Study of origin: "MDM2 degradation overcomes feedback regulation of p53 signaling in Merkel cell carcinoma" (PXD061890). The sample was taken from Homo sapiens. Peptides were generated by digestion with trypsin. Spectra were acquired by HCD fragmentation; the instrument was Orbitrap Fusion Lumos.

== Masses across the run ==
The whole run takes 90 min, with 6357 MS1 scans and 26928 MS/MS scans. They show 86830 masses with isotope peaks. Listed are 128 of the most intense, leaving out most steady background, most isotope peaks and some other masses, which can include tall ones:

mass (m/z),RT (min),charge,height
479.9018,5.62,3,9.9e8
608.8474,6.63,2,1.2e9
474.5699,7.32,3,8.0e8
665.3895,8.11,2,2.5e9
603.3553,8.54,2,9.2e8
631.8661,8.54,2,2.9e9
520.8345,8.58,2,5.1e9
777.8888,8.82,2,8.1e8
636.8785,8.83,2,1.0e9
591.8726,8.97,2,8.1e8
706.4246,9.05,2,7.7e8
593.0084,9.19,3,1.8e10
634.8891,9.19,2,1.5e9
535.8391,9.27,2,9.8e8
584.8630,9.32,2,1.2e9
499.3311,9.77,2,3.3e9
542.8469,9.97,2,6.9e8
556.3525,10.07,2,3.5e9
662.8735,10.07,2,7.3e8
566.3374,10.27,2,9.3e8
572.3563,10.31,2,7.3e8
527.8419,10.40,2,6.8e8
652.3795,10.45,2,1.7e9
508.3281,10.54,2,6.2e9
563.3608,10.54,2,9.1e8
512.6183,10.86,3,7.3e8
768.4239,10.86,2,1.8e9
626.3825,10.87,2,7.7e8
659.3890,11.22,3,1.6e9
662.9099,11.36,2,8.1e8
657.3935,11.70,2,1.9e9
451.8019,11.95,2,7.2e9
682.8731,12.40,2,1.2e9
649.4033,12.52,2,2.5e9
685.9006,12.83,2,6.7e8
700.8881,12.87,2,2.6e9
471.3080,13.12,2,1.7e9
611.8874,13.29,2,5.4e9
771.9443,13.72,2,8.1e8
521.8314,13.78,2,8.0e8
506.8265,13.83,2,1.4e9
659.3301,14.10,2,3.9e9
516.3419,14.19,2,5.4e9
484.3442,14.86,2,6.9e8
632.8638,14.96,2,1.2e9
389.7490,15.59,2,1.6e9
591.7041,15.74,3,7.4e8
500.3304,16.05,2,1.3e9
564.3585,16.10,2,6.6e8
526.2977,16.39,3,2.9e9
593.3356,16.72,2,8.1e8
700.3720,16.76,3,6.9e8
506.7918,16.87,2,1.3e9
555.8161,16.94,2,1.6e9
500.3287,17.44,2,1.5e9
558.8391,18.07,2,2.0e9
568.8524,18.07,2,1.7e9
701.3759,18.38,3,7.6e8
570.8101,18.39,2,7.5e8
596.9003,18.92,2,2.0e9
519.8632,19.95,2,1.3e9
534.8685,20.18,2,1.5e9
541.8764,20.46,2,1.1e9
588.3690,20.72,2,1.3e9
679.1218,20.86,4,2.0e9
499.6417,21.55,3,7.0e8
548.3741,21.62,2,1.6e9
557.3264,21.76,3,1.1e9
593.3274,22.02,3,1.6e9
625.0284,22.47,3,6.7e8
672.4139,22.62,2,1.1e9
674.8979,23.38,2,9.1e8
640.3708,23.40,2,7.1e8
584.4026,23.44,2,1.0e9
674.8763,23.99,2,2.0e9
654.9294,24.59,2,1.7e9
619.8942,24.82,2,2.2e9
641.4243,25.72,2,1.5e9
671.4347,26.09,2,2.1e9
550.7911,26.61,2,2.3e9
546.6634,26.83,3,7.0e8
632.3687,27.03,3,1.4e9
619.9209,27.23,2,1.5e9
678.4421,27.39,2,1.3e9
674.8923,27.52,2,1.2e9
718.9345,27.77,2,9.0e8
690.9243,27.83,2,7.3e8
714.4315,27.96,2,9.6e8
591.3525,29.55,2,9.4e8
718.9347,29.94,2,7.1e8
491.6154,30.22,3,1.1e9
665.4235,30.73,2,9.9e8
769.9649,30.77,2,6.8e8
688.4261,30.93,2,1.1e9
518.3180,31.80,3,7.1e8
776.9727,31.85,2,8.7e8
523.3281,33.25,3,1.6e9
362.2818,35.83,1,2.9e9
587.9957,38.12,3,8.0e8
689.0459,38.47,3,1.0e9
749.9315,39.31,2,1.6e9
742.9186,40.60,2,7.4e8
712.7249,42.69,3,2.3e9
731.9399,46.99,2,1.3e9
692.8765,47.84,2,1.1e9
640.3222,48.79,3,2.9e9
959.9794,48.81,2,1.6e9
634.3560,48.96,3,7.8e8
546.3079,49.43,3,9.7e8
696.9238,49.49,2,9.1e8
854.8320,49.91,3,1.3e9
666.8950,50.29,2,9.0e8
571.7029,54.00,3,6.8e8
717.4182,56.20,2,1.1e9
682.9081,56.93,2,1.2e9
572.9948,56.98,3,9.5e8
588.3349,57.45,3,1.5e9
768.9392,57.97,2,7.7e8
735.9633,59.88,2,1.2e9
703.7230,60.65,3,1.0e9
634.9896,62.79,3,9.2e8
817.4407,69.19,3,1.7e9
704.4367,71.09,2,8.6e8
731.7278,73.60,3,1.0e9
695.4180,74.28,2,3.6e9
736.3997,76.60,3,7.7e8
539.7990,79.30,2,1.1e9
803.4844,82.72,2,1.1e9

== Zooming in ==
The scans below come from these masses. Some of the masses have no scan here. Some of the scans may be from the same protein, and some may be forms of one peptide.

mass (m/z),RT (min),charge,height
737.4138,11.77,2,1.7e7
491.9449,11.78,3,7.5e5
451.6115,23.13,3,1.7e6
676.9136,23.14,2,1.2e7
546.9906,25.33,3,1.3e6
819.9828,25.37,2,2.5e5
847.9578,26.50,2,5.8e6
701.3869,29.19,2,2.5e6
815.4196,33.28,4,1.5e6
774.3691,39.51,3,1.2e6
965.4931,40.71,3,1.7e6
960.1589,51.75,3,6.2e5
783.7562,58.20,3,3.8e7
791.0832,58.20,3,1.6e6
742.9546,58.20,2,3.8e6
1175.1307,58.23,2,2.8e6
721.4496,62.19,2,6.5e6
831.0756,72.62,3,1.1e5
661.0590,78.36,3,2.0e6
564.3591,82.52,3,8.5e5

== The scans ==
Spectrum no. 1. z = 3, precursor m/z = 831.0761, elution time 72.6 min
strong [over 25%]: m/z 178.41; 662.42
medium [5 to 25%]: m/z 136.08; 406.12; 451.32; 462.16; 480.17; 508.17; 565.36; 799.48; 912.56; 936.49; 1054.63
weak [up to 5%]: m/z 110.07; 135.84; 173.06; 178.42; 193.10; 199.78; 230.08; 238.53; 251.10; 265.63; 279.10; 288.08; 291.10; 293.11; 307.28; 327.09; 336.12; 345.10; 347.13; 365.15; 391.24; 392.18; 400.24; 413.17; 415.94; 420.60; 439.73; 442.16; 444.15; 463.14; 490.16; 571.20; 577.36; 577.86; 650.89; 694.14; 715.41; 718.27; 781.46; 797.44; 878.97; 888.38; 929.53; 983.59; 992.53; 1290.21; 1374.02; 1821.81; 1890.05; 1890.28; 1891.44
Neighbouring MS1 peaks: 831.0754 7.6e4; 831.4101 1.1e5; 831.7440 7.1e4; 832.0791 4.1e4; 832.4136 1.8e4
Match: DGDGYIDYYEFVAALHPNK(+304.21)
Probability correct: 0.99
Source protein: Microtubule-actin cross-linking factor 1, isoforms 1/2/3/4/5 (MACF1, Q9UPN3) (or a close relative)
Marked peaks:
immonium H 110.07
immonium Y 136.08
b2+ 173.06
int GDG 230.08
b3+ 288.08
b4-H2O+ 327.09
int DGY 336.12
b4+ 345.10
int YID 392.18
y4++ 400.24
int DYY 442.16
y1+ 451.32
a5+ 480.17
b5-H2O+ 490.16
b5+ 508.17
y2+ 565.36
int DYYE 571.20
y8++ 577.36
y8++ isotope 577.86
y9++ 650.89
y3+ 662.42
y10++ 715.41
b7-H2O+ 718.27
y4-H2O+ 781.46
y4+ 799.48
y5+ 912.56
y6+ 983.59
y14++ 992.53
y7+ 1054.63

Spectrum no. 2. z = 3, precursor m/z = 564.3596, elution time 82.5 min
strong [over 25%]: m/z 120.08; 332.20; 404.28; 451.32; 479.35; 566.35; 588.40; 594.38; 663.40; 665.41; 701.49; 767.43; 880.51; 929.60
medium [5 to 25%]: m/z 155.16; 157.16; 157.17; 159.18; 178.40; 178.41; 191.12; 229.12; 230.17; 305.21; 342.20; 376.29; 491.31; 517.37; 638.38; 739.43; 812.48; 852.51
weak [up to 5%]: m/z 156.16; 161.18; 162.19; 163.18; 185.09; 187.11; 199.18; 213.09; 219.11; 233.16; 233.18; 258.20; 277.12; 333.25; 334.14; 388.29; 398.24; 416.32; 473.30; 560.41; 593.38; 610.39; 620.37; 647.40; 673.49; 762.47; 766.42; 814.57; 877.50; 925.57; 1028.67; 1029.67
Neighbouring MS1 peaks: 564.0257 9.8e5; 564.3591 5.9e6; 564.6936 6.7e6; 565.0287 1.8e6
Match: (+304.21)-VLALLDVPDK(+304.21)
Probability correct: 0.99
Source protein: Golgi-resident adenosine 3',5'-bisphosphate 3'-phosphatase (BPNT2, Q9NX62)
Marked peaks:
tag ion 305.21
y3++ 332.20
int LLD 342.20
a1+ 376.29
b1+ 404.28
y1+ 451.32
b2+ 517.37
a3+ 560.41
y2+ 566.35
b3+ 588.40
y3+ 663.40
a4+ 673.49
b4+ 701.49
y4+ 762.47
b5+ 814.57
y5+ 877.50
b6+ 929.60
b7+ 1028.67
b7+ isotope 1029.67

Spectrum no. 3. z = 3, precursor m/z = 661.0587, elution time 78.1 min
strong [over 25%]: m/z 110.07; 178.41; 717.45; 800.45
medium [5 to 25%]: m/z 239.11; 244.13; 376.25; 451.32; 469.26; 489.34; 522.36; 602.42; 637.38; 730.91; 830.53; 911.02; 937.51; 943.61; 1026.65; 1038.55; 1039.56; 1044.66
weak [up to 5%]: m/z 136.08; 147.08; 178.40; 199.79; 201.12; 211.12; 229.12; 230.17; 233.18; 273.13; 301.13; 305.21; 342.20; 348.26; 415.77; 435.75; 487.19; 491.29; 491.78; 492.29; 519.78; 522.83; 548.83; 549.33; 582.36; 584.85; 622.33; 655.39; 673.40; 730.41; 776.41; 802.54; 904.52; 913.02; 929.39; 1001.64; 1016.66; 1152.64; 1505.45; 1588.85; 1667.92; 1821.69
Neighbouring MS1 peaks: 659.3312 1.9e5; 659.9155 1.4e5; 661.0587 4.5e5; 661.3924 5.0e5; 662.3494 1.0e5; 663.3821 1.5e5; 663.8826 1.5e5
Match: (+304.21)-AIIDILTHYDAK(+304.21)
Probability correct: 0.99
Source protein: Phosphatidylinositol 5-phosphate 4-kinase type-2 alpha (PIP4K2A, P48426)
Marked peaks:
immonium H 110.07
immonium Y 136.08
int ID-CO 201.12
int TH-CO 211.12
int ID 229.12
int TH 239.11
int HY-CO 273.13
int HY 301.13
tag ion 305.21
int IID 342.20
a1+ 348.26
b1+ 376.25
y1+ 451.32
y5++ 469.26
int HYDA 487.19
b2+ 489.34
y6++ 519.78
y2+ 522.36
b8-H2O++ 582.36
b3+ 602.42
y3+ 637.38
b4+ 717.45
b10++ 730.41
y4+ 800.45
a5+ 802.54
b5+ 830.53
y5+ 937.51
b6+ 943.61
a7+ 1016.66
b7-H2O+ 1026.65
y6+ 1038.55
y6+ isotope 1039.56
b7+ 1044.66

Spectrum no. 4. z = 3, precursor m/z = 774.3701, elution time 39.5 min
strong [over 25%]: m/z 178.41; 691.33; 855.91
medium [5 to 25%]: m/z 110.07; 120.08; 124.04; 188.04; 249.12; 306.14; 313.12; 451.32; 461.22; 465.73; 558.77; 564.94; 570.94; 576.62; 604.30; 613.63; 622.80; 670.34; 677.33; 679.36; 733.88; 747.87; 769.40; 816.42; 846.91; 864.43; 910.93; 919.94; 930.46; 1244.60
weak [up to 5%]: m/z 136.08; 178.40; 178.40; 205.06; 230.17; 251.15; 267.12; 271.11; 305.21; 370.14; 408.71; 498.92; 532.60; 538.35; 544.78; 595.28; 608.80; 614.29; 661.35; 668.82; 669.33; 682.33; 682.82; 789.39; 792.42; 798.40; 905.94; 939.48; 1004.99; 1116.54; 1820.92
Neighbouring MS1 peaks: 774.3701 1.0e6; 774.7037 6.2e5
Match: (+304.21)-EGSTHNWQHITDQIGM(+15.99)F
Probability correct: 0.99
Source protein: Aspartate aminotransferase, mitochondrial (GOT2, P00505)
Marked peaks:
immonium H 110.07
immonium F 120.08
int GM(+15.99) 205.06
y2-CH4SO+ 249.12
int HI 251.15
tag ion 305.21
y3-CH4SO+ 306.14
y2+ 313.12
y3+ 370.14
b5++ 408.71
b6++ 465.73
b7++ 558.77
b8-NH3++ 614.29
b8++ 622.80
b4-H2O+ 661.35
b4+ 679.36
b9-H2O++ 682.33
b9-NH3++ 682.82
b9++ 691.33
b10++ 747.87
b11-H2O++ 789.39
b11++ 798.40
b5+ 816.42
b12-H2O++ 846.91
b12++ 855.91
b13-H2O++ 910.93
b13++ 919.94
b6+ 930.46
b15++ 1004.99
b7+ 1116.54
b8+ 1244.60

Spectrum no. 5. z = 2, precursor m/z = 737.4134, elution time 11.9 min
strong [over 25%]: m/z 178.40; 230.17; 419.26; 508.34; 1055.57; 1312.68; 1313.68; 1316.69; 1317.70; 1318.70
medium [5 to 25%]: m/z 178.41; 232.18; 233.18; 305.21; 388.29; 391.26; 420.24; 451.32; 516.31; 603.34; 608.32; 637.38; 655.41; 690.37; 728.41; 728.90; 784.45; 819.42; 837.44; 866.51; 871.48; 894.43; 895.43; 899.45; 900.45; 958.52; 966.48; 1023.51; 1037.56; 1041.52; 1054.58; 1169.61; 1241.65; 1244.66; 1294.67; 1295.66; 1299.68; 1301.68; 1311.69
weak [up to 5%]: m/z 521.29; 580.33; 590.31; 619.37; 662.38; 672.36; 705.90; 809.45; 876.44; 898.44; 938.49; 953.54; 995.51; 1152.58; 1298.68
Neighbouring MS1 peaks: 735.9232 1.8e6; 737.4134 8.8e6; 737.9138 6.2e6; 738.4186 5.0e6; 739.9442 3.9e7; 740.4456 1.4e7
Match: (+304.21)-NPSSFEGK(+304.21)
Probability correct: 0.99
Source protein: Lathosterol oxidase (SC5D, O75845)
Marked peaks:
tag ion 305.21
a1+ 391.26
b1+ 419.26
y1+ 451.32
y2+ 508.34
b2+ 516.31
b3+ 603.34
y3-H2O+ 619.37
y3+ 637.38
a4+ 662.38
b4-H2O+ 672.36
b4+ 690.37
p-H2O++ 728.41
p-NH3++ 728.90
y4+ 784.45
a5+ 809.45
b5+ 837.44
y5+ 871.48
a6+ 938.49
y6+ 958.52
b6+ 966.48
a7+ 995.51
b7+ 1023.51
y7-H2O+ 1037.56
y7+ 1055.57

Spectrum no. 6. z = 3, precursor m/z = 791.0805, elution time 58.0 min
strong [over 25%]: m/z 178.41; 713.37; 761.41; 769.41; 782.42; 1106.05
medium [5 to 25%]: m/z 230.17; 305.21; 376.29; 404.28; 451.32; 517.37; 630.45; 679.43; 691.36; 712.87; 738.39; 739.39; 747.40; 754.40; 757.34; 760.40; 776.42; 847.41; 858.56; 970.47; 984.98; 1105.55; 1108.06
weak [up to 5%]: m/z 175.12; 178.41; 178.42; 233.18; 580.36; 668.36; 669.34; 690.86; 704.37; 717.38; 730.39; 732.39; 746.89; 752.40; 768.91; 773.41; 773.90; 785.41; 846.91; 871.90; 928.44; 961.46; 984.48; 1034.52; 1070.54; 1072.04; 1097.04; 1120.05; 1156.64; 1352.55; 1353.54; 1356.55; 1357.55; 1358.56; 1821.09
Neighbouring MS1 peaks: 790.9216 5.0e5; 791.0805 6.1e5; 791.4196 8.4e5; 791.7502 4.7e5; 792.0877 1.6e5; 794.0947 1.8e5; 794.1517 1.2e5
Match: (+304.21)-VILLDGSEYTC(+57.02)DVEK(+304.21) with a sodium ion in place of a proton (+21.982 Da) (unlocalised)
Probability correct: 0.40
Source protein: Band 4.1-like protein 3 (EPB41L3, Q9Y2J2), if the peptide is right
Marked peaks:
tag ion 305.21
a1+ 376.29
b1+ 404.28
y1+ 451.32
b2+ 517.37
y2+ 580.36
b3+ 630.45
y3+ 679.43
y10++ 757.34
p-NH3+++ 785.41
b5+ 858.56
y14++ 984.48
y14++ isotope 984.98

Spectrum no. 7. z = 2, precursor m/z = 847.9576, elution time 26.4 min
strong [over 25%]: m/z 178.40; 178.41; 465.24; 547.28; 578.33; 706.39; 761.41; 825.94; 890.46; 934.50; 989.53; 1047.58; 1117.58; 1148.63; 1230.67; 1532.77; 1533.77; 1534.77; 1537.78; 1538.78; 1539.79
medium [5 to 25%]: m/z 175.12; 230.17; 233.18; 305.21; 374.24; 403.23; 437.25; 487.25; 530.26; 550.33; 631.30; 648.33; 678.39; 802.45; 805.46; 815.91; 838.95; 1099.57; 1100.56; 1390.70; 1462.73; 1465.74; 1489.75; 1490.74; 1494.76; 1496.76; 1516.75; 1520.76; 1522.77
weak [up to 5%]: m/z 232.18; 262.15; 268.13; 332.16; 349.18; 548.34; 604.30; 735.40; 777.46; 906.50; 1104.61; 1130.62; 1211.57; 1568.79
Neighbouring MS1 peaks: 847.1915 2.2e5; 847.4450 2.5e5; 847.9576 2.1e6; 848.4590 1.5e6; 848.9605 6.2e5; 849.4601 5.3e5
Match: (+304.21)-C(+57.02)IQVEITPTSSR
Probability correct: 0.99
Source protein: Hyccin (HYCC1, Q9BYI3)
Marked peaks:
y1+ 175.12
y2+ 262.15
tag ion 305.21
y3-NH3+ 332.16
y3+ 349.18
a1+ 437.25
b1+ 465.24
y5-NH3+ 530.26
y5+ 547.28
a2+ 550.33
b2+ 578.33
y6-NH3+ 631.30
y6+ 648.33
a3+ 678.39
b3+ 706.39
y7+ 761.41
a4+ 777.46
b4+ 805.46
p-H2O++ 838.95
y8+ 890.46
a5+ 906.50
b5+ 934.50
y9+ 989.53
b6+ 1047.58
y10-H2O+ 1099.57
y10-NH3+ 1100.56
y10+ 1117.58
b7-H2O+ 1130.62
b7+ 1148.63
y11+ 1230.67

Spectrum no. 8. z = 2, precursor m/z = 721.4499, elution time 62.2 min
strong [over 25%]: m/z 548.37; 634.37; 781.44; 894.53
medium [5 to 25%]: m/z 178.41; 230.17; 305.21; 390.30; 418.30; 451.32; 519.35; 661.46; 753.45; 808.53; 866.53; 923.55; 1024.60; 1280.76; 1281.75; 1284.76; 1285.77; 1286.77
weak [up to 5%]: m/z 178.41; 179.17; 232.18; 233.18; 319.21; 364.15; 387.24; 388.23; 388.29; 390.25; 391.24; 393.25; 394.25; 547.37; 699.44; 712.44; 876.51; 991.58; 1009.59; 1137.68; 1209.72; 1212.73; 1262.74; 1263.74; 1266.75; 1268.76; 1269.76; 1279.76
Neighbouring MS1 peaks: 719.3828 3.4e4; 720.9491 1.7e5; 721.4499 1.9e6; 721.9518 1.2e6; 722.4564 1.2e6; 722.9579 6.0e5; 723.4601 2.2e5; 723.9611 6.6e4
Match: (+304.21)-LTDFLPK(+304.21)
Probability correct: 0.99
Source protein: Ubiquitin carboxyl-terminal hydrolase 25 (USP25, Q9UHP3)
Marked peaks:
tag ion 305.21
int TDF 364.15
a1+ 390.30
b1+ 418.30
y1+ 451.32
b2+ 519.35
y2+ 548.37
b3+ 634.37
y3+ 661.46
p-H2O++ 712.44
a4+ 753.45
b4+ 781.44
y4+ 808.53
a5+ 866.53
b5-H2O+ 876.51
b5+ 894.53
y5+ 923.55
b6+ 991.58
y6+ 1024.60

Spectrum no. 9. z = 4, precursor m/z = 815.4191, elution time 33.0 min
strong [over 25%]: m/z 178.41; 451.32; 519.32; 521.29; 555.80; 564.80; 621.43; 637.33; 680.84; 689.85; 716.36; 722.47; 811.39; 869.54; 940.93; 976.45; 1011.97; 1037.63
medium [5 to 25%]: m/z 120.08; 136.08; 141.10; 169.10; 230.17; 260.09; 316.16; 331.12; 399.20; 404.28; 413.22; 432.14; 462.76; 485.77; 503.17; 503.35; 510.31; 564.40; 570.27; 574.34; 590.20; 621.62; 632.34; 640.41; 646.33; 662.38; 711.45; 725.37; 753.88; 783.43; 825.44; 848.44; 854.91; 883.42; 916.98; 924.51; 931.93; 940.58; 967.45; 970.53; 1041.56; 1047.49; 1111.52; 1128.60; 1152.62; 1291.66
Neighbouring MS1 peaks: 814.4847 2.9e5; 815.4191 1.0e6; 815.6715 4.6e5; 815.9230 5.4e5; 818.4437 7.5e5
Match: (+304.21)-VVHASGDASYSAGDSGDAAAQPAFTGIK(+304.21)
Probability correct: 0.99
Source protein: Band 4.1-like protein 3 (EPB41L3, Q9Y2J2)
Marked peaks:
immonium F 120.08
immonium Y 136.08
int PA-CO 141.10
int PA 169.10
int SGD 260.09
int PAF 316.16
int ASGD 331.12
b1+ 404.28
y1+ 451.32
b7++ 485.77
b2+ 503.35
y7-H2O++ 510.31
y7++ 519.32
b8++ 521.29
b9-H2O++ 555.80
y2+ 564.40
b9++ 564.80
y8-H2O++ 574.34
y3+ 621.43
b10-H2O++ 637.33
b3+ 640.41
b10++ 646.33
b11-H2O++ 680.84
b11++ 689.85
b4+ 711.45
b12-H2O++ 716.36
y4+ 722.47
b12++ 725.37
b13++ 753.88
b14++ 811.39
b15++ 854.91
y5+ 869.54
b16++ 883.42
b17-H2O++ 931.93
y6+ 940.58
b17++ 940.93
b18-H2O++ 967.45
b7+ 970.53
b18++ 976.45
b19++ 1011.97
y7+ 1037.63
b8+ 1041.56
b20++ 1047.49
b21++ 1111.52
b9+ 1128.60
b10+ 1291.66

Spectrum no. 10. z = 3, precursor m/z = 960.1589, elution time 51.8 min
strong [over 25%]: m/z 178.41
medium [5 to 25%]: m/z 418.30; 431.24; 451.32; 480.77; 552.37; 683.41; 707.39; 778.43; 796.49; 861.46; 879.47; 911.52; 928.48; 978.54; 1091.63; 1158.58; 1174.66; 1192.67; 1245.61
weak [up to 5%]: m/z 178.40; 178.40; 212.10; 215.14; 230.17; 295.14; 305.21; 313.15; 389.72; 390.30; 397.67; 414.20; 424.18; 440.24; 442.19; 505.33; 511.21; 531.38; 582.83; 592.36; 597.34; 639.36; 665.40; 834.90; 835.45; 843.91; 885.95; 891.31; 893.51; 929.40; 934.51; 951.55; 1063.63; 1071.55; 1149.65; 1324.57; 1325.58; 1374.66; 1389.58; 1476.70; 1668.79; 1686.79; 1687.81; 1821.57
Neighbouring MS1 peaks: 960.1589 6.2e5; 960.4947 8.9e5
Match: (+304.21)-LSSDATVLTPNTESSC(+57.02)DLMTK(+304.21)
Probability correct: 0.99
Source protein: AP-1 complex-associated regulatory protein (AP1AR, Q63HQ0)
Marked peaks:
int PN 212.10
int LT 215.14
int TPN-H2O 295.14
tag ion 305.21
int TPN 313.15
a1+ 390.30
int TPNT 414.20
b1+ 418.30
int PNTE 442.19
y1+ 451.32
b2+ 505.33
y2+ 552.37
b3+ 592.36
y3-H2O+ 665.40
y3+ 683.41
b4+ 707.39
b5+ 778.43
y4+ 796.49
y12-H2O++ 834.90
y12++ 843.91
b6-H2O+ 861.46
b6+ 879.47
y5-H2O+ 893.51
y5+ 911.52
b7+ 978.54
a8+ 1063.63
y6+ 1071.55
b8+ 1091.63
y7+ 1158.58
b9-H2O+ 1174.66
b9+ 1192.67
y8+ 1245.61
y9+ 1374.66
y12-H2O+ 1668.79
y12+ 1686.79
y12+ isotope 1687.81

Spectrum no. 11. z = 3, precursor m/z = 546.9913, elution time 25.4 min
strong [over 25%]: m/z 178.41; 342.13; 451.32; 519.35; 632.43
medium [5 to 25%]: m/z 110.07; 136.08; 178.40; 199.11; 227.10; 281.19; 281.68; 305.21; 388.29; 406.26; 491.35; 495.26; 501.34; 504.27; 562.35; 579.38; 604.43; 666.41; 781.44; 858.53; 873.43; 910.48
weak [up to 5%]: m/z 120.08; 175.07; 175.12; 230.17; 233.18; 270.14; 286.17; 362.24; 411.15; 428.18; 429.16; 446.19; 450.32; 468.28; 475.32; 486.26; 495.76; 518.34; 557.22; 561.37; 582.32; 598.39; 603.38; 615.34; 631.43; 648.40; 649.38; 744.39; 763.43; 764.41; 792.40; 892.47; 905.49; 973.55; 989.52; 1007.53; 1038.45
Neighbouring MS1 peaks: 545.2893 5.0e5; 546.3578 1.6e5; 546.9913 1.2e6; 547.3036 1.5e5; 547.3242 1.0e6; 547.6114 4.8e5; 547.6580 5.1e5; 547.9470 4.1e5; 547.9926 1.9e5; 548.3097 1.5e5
Match: (+304.21)-TLLPEDSQK(+304.21)
Probability correct: 0.99
Source protein: Microtubule-actin cross-linking factor 1, isoforms 1/2/3/4/5 (MACF1, Q9UPN3)
Marked peaks:
int PE-CO 199.11
int PE 227.10
y2-NH3++ 281.68
tag ion 305.21
int PED 342.13
b1+ 406.26
int PEDS 429.16
y1+ 451.32
a2+ 491.35
y6-H2O++ 495.26
y6-NH3++ 495.76
b2-H2O+ 501.34
y6++ 504.27
b2+ 519.35
int PEDSQ 557.22
y2-H2O+ 561.37
y2-NH3+ 562.35
y2+ 579.38
a3+ 604.43
b3+ 632.43
y3-H2O+ 648.40
y3-NH3+ 649.38
y3+ 666.41
y4-H2O+ 763.43
y4-NH3+ 764.41
y4+ 781.44
b5+ 858.53
y5-H2O+ 892.47
y5+ 910.48
b6+ 973.55
y6-H2O+ 989.52
y6+ 1007.53

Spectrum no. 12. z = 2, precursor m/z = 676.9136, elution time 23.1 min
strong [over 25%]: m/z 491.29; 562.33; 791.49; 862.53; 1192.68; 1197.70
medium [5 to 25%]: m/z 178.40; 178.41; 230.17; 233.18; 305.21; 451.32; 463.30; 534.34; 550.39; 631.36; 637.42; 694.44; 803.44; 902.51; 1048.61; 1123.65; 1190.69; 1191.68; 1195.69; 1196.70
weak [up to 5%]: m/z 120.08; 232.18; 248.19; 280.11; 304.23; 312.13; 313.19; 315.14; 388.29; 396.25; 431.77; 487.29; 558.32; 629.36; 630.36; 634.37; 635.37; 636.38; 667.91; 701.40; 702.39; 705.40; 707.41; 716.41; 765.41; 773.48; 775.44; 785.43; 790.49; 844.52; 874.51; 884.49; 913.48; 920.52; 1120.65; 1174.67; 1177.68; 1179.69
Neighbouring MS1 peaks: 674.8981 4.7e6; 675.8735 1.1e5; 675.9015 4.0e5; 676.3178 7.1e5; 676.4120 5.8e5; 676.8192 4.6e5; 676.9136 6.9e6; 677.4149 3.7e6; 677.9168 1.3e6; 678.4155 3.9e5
Match: (+304.21)-WAPGSVK(+304.21)
Probability correct: 0.99
Source protein: Large ribosomal subunit protein mL66 (MRPS18A, Q9NVS2)
Marked peaks:
tag ion 305.21
y5++ 396.25
y6++ 431.77
y1+ 451.32
a1+ 463.30
b1+ 491.29
a2+ 534.34
y2+ 550.39
b2+ 562.33
y3+ 637.42
p-H2O++ 667.91
y4+ 694.44
b4+ 716.41
y5-H2O+ 773.48
a5+ 775.44
b5-H2O+ 785.43
y5+ 791.49
b5+ 803.44
y6-H2O+ 844.52
y6+ 862.53
a6+ 874.51
b6-H2O+ 884.49
b6+ 902.51

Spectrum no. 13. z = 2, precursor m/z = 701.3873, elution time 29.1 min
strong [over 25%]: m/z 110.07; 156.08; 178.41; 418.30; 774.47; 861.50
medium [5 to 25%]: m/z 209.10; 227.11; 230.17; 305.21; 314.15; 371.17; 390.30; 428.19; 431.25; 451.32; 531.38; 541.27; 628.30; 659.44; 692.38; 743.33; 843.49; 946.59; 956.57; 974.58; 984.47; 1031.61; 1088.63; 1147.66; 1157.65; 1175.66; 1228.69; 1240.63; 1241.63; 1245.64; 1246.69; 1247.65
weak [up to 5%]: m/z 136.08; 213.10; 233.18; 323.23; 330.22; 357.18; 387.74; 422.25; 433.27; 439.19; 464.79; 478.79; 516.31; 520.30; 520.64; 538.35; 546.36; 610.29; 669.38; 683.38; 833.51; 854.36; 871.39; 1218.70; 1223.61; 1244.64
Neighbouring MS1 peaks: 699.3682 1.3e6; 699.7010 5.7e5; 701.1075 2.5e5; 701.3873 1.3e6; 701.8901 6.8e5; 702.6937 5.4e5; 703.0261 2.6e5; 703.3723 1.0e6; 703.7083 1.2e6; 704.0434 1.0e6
Match: (+304.21)-LLQDSLGGSAH
Probability correct: 0.99
Source protein: Kinesin-like protein KIF22 (KIF22, Q14807)
Marked peaks:
immonium H 110.07
y1+ 156.08
y2-H2O+ 209.10
y2+ 227.11
tag ion 305.21
y3+ 314.15
int LQD 357.18
y4+ 371.17
a1+ 390.30
b1+ 418.30
y5+ 428.19
b2+ 531.38
y6+ 541.27
y7-H2O+ 610.29
y7+ 628.30
b3+ 659.44
p-H2O++ 692.38
y8+ 743.33
b4+ 774.47
a5+ 833.51
b5-H2O+ 843.49
y9-NH3+ 854.36
b5+ 861.50
y9+ 871.39
a6+ 946.59
b6-H2O+ 956.57
b6+ 974.58
y10+ 984.47
b7+ 1031.61
b8+ 1088.63
a9+ 1147.66
b9-H2O+ 1157.65
b9+ 1175.66
a10+ 1218.70
b10-H2O+ 1228.69
b10+ 1246.69

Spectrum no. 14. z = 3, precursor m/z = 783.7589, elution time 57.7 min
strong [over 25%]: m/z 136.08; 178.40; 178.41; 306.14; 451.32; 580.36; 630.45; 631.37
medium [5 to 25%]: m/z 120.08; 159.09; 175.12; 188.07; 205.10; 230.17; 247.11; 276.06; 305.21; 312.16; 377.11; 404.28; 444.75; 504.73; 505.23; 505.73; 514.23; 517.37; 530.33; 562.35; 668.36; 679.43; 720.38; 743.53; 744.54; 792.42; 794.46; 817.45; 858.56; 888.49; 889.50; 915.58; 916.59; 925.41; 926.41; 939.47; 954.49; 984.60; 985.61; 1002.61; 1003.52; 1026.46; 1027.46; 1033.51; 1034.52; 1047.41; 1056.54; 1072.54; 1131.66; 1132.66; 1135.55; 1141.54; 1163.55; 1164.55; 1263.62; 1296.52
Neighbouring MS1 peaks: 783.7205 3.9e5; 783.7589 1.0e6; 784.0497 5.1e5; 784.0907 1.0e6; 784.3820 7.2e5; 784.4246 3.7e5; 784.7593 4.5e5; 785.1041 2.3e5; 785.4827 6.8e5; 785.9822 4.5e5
Match: (+304.21)-VILLDGSEYTC(+57.02)DVEK(+304.21)
Probability correct: 0.99
Source protein: Band 4.1-like protein 3 (EPB41L3, Q9Y2J2)
Marked peaks:
immonium Y 136.08
tag ion 305.21
int TC(+57.02)D 377.11
b1+ 404.28
y1+ 451.32
b2+ 517.37
y2-H2O+ 562.35
y2+ 580.36
b3+ 630.45
y3+ 679.43
b4+ 743.53
y4+ 794.46
b5+ 858.56
b6+ 915.58
y5+ 954.49
b7-H2O+ 984.60
b7+ 1002.61
b8+ 1131.66

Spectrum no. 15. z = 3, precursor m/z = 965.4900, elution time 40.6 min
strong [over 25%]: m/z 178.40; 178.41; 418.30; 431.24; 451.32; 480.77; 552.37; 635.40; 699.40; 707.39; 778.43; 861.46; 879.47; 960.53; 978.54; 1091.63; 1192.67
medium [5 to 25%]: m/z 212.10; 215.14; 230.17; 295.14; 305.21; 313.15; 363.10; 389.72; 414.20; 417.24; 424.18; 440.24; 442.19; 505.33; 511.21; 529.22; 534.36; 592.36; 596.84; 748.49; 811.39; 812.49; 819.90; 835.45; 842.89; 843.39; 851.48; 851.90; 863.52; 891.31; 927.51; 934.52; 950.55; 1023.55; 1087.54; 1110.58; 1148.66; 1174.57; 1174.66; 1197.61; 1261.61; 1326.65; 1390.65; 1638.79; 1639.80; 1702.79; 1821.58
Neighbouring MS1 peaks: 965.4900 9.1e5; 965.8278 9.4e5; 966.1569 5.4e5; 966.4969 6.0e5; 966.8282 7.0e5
Compared with scan 10, this peptide measures about 15.99 Da heavier. The peaks in common include that scan's b4+, b5+, b6+, b7+, b8+, b9+, y1+ and y2+. Shifted by that mass: scan 10's y3+ to 699.40, y4+ to 812.49, y5+ to 927.51, y6+ to 1087.54, y7+ to 1174.57.
Match: (+304.21)-LSSDATVLTPNTESSC(+57.02)DLM(+15.99)TK(+304.21)
Probability correct: 0.99
Source protein: AP-1 complex-associated regulatory protein (AP1AR, Q63HQ0)
Marked peaks:
int PN 212.10
int LT 215.14
int TPN-H2O 295.14
tag ion 305.21
int TPN 313.15
int SC(+57.02)D 363.10
int TPNT 414.20
b1+ 418.30
int PNTE 442.19
y1+ 451.32
b2+ 505.33
int PNTES 529.22
y2-H2O+ 534.36
y2+ 552.37
b3+ 592.36
y3-CH4SO+ 635.40
y3+ 699.40
b4+ 707.39
y4-CH4SO+ 748.49
b5+ 778.43
y4+ 812.49
y12-CH4SO++ 819.90
y12-H2O++ 842.89
y12-NH3++ 843.39
a6+ 851.48
y12++ 851.90
b6-H2O+ 861.46
y5-CH4SO+ 863.52
b6+ 879.47
y5+ 927.51
a7+ 950.55
b7-H2O+ 960.53
b7+ 978.54
y6-CH4SO+ 1023.55
y6+ 1087.54
b8+ 1091.63
y7-CH4SO+ 1110.58
y7+ 1174.57
b9-H2O+ 1174.66
b9+ 1192.67
y8-CH4SO+ 1197.61
y8+ 1261.61
y9-CH4SO+ 1326.65
y9+ 1390.65
y12-CH4SO+ 1638.79
y12-CH4SO+ isotope 1639.80
y12+ 1702.79

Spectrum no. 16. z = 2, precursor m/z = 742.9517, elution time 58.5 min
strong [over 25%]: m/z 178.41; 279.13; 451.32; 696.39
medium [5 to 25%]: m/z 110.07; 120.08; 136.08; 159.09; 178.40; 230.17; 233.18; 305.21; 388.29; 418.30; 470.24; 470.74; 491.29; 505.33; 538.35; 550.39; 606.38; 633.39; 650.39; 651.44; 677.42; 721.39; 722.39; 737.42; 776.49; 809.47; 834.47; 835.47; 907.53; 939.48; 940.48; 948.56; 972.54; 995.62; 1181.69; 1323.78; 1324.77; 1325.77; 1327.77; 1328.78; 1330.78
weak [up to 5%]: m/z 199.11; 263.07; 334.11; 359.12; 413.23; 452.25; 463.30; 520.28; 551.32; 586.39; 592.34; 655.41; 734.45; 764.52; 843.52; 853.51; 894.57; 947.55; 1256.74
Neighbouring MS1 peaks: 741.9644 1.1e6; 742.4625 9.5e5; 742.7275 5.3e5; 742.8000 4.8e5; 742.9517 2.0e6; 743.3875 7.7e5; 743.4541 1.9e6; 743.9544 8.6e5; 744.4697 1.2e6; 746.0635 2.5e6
Match: (+304.21)-WTELLSK(+304.21)
Probability correct: 0.90
Source protein: Microtubule-actin cross-linking factor 1, isoforms 1/2/3/4/5 (MACF1, Q9UPN3)
Marked peaks:
immonium W 159.09
tag ion 305.21
y1+ 451.32
a1+ 463.30
b1+ 491.29
y2+ 538.35
b2+ 592.34
y3+ 651.44
b3+ 721.39
p-NH3++ 734.45
y4+ 764.52
b4+ 834.47
b5+ 947.55

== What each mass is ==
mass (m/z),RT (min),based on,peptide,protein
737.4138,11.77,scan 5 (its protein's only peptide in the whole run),(+304.21)-NPSSFEGK(+304.21),SC5D (rests on one peptide)
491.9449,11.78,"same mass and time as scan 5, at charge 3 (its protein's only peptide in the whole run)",(+304.21)-NPSSFEGK(+304.21),SC5D (rests on one peptide)
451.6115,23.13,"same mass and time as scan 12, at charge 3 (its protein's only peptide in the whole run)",(+304.21)-WAPGSVK(+304.21),MRPS18A (rests on one peptide)
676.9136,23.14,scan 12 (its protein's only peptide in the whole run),(+304.21)-WAPGSVK(+304.21),MRPS18A (rests on one peptide)
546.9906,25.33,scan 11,(+304.21)-TLLPEDSQK(+304.21),MACF1
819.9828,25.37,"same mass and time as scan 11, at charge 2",(+304.21)-TLLPEDSQK(+304.21),MACF1
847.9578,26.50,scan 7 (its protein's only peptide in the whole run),(+304.21)-C(+57.02)IQVEITPTSSR,HYCC1 (rests on one peptide)
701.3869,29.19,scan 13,(+304.21)-LLQDSLGGSAH,KIF22
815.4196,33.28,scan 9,(+304.21)-VVHASGDASYSAGDSGDAAAQPAFTGIK(+304.21),EPB41L3
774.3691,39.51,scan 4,(+304.21)-EGSTHNWQHITDQIGM(+15.99)F,GOT2
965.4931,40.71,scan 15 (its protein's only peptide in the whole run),(+304.21)-LSSDATVLTPNTESSC(+57.02)DLM(+15.99)TK(+304.21),AP1AR (rests on one peptide)
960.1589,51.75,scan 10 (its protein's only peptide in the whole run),(+304.21)-LSSDATVLTPNTESSC(+57.02)DLMTK(+304.21),AP1AR (rests on one peptide)
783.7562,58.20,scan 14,(+304.21)-VILLDGSEYTC(+57.02)DVEK(+304.21),EPB41L3
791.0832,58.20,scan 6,(+304.21)-VILLDGSEYTC(+57.02)DVEK(+304.21) + a sodium ion in place of a proton (+21.982 Da) (site open) (only a guess),"EPB41L3, if the peptide is right"
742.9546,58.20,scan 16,(+304.21)-WTELLSK(+304.21),MACF1
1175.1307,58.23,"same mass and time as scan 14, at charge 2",(+304.21)-VILLDGSEYTC(+57.02)DVEK(+304.21),EPB41L3
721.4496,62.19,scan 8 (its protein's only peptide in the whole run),(+304.21)-LTDFLPK(+304.21),USP25 (rests on one peptide)
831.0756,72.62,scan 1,DGDGYIDYYEFVAALHPNK(+304.21),MACF1 (or a close relative)
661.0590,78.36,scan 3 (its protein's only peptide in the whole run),(+304.21)-AIIDILTHYDAK(+304.21),PIP4K2A (rests on one peptide)
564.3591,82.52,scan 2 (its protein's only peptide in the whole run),(+304.21)-VLALLDVPDK(+304.21),BPNT2 (rests on one peptide)

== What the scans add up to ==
- Scans 1, 11 and 16: 3 peptides of Microtubule-actin cross-linking factor 1, isoforms 1/2/3/4/5 (MACF1, Q9UPN3). These scans cover residues 5434-5440, 6622-6630 and 7092-7110 of its 7388 residues. 1 of the peptides could also come from a close relative.
- Scans 9 and 14: 2 peptides of Band 4.1-like protein 3 (EPB41L3, Q9Y2J2). These scans cover residues 114-128 and 863-890 of its 1087 residues. Scan 6 may belong here too.